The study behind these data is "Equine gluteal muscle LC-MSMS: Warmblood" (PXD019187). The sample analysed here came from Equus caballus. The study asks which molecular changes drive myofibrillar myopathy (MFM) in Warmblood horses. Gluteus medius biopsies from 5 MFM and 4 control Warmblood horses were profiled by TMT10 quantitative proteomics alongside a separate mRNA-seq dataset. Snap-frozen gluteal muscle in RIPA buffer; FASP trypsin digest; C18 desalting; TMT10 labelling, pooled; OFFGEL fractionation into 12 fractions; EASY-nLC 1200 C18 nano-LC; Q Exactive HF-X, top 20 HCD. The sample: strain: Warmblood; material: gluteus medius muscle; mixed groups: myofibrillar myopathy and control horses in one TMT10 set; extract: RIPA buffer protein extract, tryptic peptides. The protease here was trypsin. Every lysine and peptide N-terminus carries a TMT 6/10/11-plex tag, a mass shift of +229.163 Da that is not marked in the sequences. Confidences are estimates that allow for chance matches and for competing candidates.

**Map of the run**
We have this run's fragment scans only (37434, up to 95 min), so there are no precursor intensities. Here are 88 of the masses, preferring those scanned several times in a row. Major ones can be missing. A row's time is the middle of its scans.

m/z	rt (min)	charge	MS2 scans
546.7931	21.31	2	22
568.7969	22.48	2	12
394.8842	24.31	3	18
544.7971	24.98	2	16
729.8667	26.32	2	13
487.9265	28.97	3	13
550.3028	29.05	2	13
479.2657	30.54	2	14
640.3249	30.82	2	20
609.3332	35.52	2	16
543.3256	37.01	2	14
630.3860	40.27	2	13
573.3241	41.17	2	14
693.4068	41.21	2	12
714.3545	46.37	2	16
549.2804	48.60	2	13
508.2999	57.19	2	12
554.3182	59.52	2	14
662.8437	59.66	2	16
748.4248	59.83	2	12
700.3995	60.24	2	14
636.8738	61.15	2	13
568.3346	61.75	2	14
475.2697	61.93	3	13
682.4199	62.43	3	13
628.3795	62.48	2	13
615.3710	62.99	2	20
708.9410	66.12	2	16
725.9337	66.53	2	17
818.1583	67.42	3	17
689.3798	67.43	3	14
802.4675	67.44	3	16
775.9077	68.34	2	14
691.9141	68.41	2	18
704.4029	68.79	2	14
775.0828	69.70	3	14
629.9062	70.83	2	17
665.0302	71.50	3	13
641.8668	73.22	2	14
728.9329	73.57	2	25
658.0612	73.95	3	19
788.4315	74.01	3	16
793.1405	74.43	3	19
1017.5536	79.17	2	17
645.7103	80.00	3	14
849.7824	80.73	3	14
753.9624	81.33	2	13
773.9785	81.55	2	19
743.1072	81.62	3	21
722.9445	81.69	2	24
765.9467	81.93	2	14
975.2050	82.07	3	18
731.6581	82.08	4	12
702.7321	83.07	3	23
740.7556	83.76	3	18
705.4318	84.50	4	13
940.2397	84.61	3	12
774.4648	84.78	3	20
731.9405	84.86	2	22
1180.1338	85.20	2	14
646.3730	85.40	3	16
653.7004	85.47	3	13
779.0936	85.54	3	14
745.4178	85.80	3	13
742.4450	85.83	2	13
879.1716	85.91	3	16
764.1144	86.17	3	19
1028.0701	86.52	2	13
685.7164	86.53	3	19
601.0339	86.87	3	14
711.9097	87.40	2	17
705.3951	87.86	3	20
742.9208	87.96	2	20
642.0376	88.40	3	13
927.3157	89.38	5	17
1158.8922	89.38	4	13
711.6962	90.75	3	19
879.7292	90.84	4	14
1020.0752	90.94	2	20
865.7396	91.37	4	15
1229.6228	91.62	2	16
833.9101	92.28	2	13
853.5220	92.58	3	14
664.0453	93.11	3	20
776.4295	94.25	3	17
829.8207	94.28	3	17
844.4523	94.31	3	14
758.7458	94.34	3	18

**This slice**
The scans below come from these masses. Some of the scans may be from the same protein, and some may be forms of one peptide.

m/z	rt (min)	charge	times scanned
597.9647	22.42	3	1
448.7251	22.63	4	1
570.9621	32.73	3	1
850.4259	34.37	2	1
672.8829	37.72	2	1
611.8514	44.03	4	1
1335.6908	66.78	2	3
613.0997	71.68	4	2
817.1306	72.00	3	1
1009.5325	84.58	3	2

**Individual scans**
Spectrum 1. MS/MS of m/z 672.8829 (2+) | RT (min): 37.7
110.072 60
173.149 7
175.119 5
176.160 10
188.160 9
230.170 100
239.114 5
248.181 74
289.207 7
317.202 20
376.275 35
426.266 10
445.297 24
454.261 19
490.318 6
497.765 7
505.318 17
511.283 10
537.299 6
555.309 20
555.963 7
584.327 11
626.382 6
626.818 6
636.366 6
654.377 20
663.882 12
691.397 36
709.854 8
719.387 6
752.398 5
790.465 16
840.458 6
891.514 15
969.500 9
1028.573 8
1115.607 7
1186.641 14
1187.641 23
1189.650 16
Fragment annotation: imm H = 110.072, cleaved tag = 230.170, HT internal = 239.114, a1 = 289.207, b1 = 317.202, y1 = 376.275, a2 = 426.266, b2 = 454.261, y2 = 505.318, b3-H2O = 537.299, b3 = 555.309, a4 = 626.382, b4-H2O = 636.366, b4 = 654.377, prec-H2O^2 = 663.882, y3 = 691.397, y4 = 790.465, b5 = 840.458, y5 = 891.514, b6 = 969.500, y6 = 1028.573
Possible identities: {"SHTVWEK": "99%"}

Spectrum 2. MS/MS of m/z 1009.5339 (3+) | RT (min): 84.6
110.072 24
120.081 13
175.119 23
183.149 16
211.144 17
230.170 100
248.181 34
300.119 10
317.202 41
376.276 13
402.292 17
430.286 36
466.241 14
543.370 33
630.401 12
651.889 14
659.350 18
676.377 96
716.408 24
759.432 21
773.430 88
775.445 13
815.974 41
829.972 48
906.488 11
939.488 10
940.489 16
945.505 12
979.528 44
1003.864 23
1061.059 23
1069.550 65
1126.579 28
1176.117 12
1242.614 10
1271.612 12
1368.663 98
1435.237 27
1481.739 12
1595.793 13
Fragment annotation: imm F = 120.081, y1 = 175.119, LP-CO internal = 183.149, LP internal = 211.144, cleaved tag = 230.170, PSD internal = 300.119, b1 = 317.202, a2 = 402.292, b2 = 430.286, y4 = 466.241, b3 = 543.370, b4 = 630.401, b8^2 = 651.889, y6-NH3 = 659.350, y6 = 676.377, b9^2 = 716.408, b10^2 = 773.430, y7 = 775.445, b11^2 = 829.972, y8 = 906.488, b7 = 945.505, b14^2 = 979.528, prec-NH3^3 = 1003.864, b15^2 = 1061.059, y9 = 1069.550, b16^2 = 1126.579, b17^2 = 1176.117, y20^2 = 1242.614, y11 = 1271.612, y12 = 1368.663, y13 = 1481.739, y14 = 1595.793
Possible identities: {"SLLSGEEKENLPSDYMVPIFSGR": "99%"}

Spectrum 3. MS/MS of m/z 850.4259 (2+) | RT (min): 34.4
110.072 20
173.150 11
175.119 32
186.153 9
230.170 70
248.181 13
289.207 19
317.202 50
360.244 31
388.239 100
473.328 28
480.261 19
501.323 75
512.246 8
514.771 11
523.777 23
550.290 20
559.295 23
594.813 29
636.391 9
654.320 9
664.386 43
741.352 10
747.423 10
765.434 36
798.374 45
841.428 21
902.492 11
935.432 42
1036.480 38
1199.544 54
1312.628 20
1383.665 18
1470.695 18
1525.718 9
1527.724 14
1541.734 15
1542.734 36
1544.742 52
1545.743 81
Fragment annotation: imm H = 110.072, y1 = 175.119, cleaved tag = 230.170, a1 = 289.207, b1 = 317.202, a2 = 360.244, b2 = 388.239, a3 = 473.328, b7^2 = 480.261, b3 = 501.323, y4 = 512.246, b8-H2O^2 = 514.771, b8^2 = 523.777, b9-H2O^2 = 550.290, b9^2 = 559.295, b10^2 = 594.813, a4 = 636.391, y6 = 654.320, b4 = 664.386, y7 = 741.352, b5-H2O = 747.423, b5 = 765.434, y8 = 798.374, prec-H2O^2 = 841.428, b6 = 902.492, y9 = 935.432, y10 = 1036.480, y11 = 1199.544, y12 = 1312.628, y13 = 1383.665
Possible identities: {"SAIYTHGSAAYSSR": "99%"}

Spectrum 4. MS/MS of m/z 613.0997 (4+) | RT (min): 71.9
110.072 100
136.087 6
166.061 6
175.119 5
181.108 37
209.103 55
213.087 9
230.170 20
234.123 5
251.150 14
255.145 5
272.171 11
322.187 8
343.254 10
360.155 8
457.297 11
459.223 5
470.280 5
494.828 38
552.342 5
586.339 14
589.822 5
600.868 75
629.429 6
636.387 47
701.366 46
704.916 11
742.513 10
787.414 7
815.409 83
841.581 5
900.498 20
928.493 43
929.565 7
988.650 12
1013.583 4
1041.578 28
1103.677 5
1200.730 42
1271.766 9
Fragment annotation: imm H = 110.072, y1 = 175.119, HA-CO internal = 181.108, HA internal = 209.103, PD internal = 213.087, cleaved tag = 230.170, LH internal = 251.150, y2-NH3 = 255.145, y2 = 272.171, LHA internal = 322.187, b1 = 343.254, PDF internal = 360.155, b2 = 457.297, PDFV internal = 459.223, y10^3 = 470.280, y6^2 = 494.828, y7^2 = 552.342, b3 = 586.339, b8^2 = 589.822, y8^2 = 600.868, y3 = 629.429, y9^2 = 636.387, b4 = 701.366, y10^2 = 704.916, y4 = 742.513, a5 = 787.414, b5 = 815.409, y5 = 841.581, a6 = 900.498, b6 = 928.493, PDFVIK internal = 929.565, y6 = 988.650, a7 = 1013.583, b7 = 1041.578, y7 = 1103.677, y8 = 1200.730, y9 = 1271.766
Possible identities: {"LNEDNLLHAPDFVIKPR": "99%"}

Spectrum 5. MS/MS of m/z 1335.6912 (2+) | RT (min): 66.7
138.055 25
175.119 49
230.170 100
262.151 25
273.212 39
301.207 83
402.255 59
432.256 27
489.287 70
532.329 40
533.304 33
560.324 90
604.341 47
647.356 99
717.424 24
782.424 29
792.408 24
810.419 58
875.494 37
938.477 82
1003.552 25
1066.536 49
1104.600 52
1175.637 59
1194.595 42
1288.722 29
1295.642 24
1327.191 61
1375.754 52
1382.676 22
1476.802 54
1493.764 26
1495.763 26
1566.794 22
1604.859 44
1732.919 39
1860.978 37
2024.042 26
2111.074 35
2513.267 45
Fragment annotation: y1 = 175.119, cleaved tag = 230.170, y2 = 262.151, a1 = 273.212, b1 = 301.207, b2 = 402.255, y4 = 432.256, b3 = 489.287, a4 = 532.329, y5 = 533.304, b4 = 560.324, y6 = 604.341, b5 = 647.356, y7 = 717.424, a6 = 782.424, b6-H2O = 792.408, b6 = 810.419, y9 = 875.494, b7 = 938.477, y10 = 1003.552, b8 = 1066.536, y11 = 1104.600, y12 = 1175.637, b9 = 1194.595, y13 = 1288.722, b10 = 1295.642, prec-NH3^2 = 1327.191, y14 = 1375.754, b11 = 1382.676, y15 = 1476.802, b12 = 1495.763, b13 = 1566.794, y16 = 1604.859, y17 = 1732.919, y18 = 1860.978, y19 = 2024.042, y20 = 2111.074
Possible identities: {"ATSASYQQQTSLATQSALATAVSR": "99%"}

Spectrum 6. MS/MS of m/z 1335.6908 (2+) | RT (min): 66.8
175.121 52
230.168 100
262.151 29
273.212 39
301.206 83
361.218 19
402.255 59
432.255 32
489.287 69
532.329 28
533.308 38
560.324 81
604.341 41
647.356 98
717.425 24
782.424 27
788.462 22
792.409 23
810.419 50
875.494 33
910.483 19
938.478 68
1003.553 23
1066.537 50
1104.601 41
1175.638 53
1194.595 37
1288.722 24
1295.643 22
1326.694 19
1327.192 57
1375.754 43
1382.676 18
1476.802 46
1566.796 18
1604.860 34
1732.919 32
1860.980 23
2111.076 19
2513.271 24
The same precursor as scan 5 and at about the same time. Shared peaks include scan 5's y12, y13, y14, y15, y16, y17, y18 and y20.
Fragment annotation: y1 = 175.121, cleaved tag = 230.168, y2 = 262.151, a1 = 273.212, b1 = 301.206, y3 = 361.218, b2 = 402.255, y4 = 432.255, b3 = 489.287, a4 = 532.329, y5 = 533.308, b4 = 560.324, y6 = 604.341, b5 = 647.356, y7 = 717.425, a6 = 782.424, y8 = 788.462, b6-H2O = 792.409, b6 = 810.419, y9 = 875.494, a7 = 910.483, b7 = 938.478, y10 = 1003.553, b8 = 1066.537, y11 = 1104.601, y12 = 1175.638, b9 = 1194.595, y13 = 1288.722, b10 = 1295.643, prec-H2O^2 = 1326.694, prec-NH3^2 = 1327.192, y14 = 1375.754, b11 = 1382.676, y15 = 1476.802, b13 = 1566.796, y16 = 1604.860, y17 = 1732.919, y18 = 1860.980, y20 = 2111.076
Possible identities: {"ATSASYQQQTSLATQSALATAVSR": "99%"}

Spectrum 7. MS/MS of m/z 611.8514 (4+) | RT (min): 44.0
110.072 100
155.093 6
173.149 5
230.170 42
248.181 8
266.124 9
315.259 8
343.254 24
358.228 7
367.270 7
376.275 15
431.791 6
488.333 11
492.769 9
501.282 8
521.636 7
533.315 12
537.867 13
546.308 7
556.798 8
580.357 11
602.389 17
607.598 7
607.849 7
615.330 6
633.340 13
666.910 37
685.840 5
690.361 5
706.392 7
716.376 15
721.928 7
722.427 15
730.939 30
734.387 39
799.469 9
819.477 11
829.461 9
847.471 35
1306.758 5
Fragment annotation: imm H = 110.072, cleaved tag = 230.170, HQ internal = 266.124, b1 = 358.228, y2^2 = 367.270, y1 = 376.275, y3^2 = 431.791, y4^2 = 488.333, b7^2 = 492.769, y9^3 = 533.315, y5^2 = 537.867, b3 = 546.308, b8^2 = 556.798, y6^2 = 602.389, prec-NH3^4 = 607.598, prec-NH3^4 isotope = 607.849, b4-H2O = 615.330, b4 = 633.340, y7^2 = 666.910, b10^2 = 685.840, a5 = 706.392, b5-H2O = 716.376, y8-H2O^2 = 721.928, y8-NH3^2 = 722.427, y8^2 = 730.939, b5 = 734.387, y9^2 = 799.469, a6 = 819.477, b6-H2O = 829.461, b6 = 847.471
Possible identities: {"QSTSTLHQEEVLEKK": "99%"}

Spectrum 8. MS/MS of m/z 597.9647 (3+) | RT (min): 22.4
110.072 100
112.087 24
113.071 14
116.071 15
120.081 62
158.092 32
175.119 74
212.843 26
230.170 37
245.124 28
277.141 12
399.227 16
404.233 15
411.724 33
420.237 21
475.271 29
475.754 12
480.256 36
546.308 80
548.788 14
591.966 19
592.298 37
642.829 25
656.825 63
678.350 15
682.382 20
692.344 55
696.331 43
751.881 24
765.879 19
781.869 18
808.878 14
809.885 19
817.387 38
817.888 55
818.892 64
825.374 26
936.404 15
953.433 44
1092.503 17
Fragment annotation: imm H = 110.072, imm R-NH3 = 112.087, imm F = 120.081, y1-NH3 = 158.092, y1 = 175.119, cleaved tag = 230.170, y2-NH3 = 245.124, b2 = 404.233, b6-NH3^2 = 411.724, b6^2 = 420.237, b3 = 475.271, b7-NH3^2 = 475.754, y4 = 480.256, b4 = 546.308, b8^2 = 548.788, prec-H2O^3 = 591.966, prec-H2O^3 isotope = 592.298, b10^2 = 656.825, b11^2 = 692.344, y6 = 696.331, b12^2 = 765.879, y7 = 825.374, y8-NH3 = 936.404, y8 = 953.433, y9-NH3 = 1092.503
Possible identities: {"SSAAHRQESEAFSR": "99%"}

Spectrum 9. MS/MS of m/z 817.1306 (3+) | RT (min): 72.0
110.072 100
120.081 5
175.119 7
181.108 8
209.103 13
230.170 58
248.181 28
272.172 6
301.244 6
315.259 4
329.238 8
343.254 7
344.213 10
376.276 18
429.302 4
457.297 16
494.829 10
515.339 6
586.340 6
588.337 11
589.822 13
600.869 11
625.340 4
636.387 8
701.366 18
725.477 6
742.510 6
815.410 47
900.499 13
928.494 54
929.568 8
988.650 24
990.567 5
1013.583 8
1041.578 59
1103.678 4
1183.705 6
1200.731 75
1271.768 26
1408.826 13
Same neutral mass as scan 4, at another charge and at about the same time. Recurring here: scan 4's y4, y6, y6^2, y7, y8, y8^2, y9 and y9^2.
Fragment annotation: imm H = 110.072, imm F = 120.081, y1 = 175.119, HA-CO internal = 181.108, HA internal = 209.103, cleaved tag = 230.170, y2 = 272.172, a1 = 315.259, b1 = 343.254, a2 = 429.302, b2 = 457.297, y6^2 = 494.829, b3 = 586.340, b8^2 = 589.822, y8^2 = 600.869, b9^2 = 625.340, y9^2 = 636.387, b4 = 701.366, y4 = 742.510, b5 = 815.410, a6 = 900.499, b6 = 928.494, PDFVIK internal = 929.568, y6 = 988.650, a7 = 1013.583, b7 = 1041.578, y7 = 1103.678, y8-NH3 = 1183.705, y8 = 1200.731, y9 = 1271.768, y10 = 1408.826
Possible identities: {"LNEDNLLHAPDFVIKPR": "99%"}

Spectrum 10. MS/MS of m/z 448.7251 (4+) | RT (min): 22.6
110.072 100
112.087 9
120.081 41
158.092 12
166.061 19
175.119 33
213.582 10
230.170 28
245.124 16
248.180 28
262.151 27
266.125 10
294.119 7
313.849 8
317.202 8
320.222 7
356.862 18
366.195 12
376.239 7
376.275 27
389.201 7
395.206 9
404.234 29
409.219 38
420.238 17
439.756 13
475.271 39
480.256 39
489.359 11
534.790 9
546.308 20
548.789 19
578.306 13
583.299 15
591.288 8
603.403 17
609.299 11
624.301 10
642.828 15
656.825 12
The same neutral mass as scan 8, in a different charge state and at about the same time. Shared peaks include that scan's b2, b3, b4, b6^2, b8^2, b10^2, y1 and y4.
Fragment annotation: imm H = 110.072, imm R-NH3 = 112.087, imm F = 120.081, y1-NH3 = 158.092, y1 = 175.119, cleaved tag = 230.170, y2-NH3 = 245.124, y2 = 262.151, b1 = 317.202, b8^3 = 366.195, a2 = 376.239, b9^3 = 395.206, b2 = 404.234, y3 = 409.219, b6^2 = 420.238, b3 = 475.271, y4 = 480.256, b4 = 546.308, b8^2 = 548.789, b9-H2O^2 = 583.299, y5-H2O = 591.288, y5 = 609.299, b10^2 = 656.825
Possible identities: {"SSAAHRQESEAFSR": "99%"}

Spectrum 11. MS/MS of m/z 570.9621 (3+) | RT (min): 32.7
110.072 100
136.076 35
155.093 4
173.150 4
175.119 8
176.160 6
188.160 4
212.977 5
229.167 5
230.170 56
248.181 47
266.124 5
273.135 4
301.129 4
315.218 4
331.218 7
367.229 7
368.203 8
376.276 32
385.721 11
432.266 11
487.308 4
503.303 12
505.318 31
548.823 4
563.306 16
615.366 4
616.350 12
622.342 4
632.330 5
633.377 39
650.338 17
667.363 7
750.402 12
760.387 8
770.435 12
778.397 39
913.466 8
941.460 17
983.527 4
Fragment annotation: imm H = 110.072, imm Y = 136.076, cleaved tag = 230.170, HQ internal = 266.124, YH-CO internal = 273.135, YH internal = 301.129, b1 = 331.218, y1 = 376.276, y4^2 = 385.721, b2 = 432.266, y2-H2O = 487.308, y2 = 505.318, b3 = 563.306, y3-H2O = 615.366, y3-NH3 = 616.350, a4 = 622.342, b4-H2O = 632.330, y3 = 633.377, b4 = 650.338, a5 = 750.402, b5-H2O = 760.387, y4 = 770.435, b5 = 778.397, a6 = 913.466, b6 = 941.460
Possible identities: {"TTMSQYHQEK": "99%"}

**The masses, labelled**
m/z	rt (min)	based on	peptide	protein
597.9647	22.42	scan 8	SSAAHRQESEAFSR	MYOM1
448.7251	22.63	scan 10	SSAAHRQESEAFSR	MYOM1
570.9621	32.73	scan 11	TTMSQYHQEK	MYOM1
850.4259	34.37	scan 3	SAIYTHGSAAYSSR	MYOM1
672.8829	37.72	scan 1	SHTVWEK	MYOM1
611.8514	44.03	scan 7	QSTSTLHQEEVLEKK	MYOM1
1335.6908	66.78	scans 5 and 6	ATSASYQQQTSLATQSALATAVSR	MYOM1
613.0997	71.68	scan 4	LNEDNLLHAPDFVIKPR	MYOM1
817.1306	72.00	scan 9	LNEDNLLHAPDFVIKPR	MYOM1
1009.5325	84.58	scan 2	SLLSGEEKENLPSDYMVPIFSGR	MYOM1

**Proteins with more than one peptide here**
- Scans 1, 2, 3, 4, 5, 6, 7, 8, 9, 10 and 11: 8 peptides of Myomesin-1 (MYOM1, A0A9L0SLX0). These scans cover residues 24-33, 36-87, 125-147, 234-248 and 277-300 of its 1693 residues.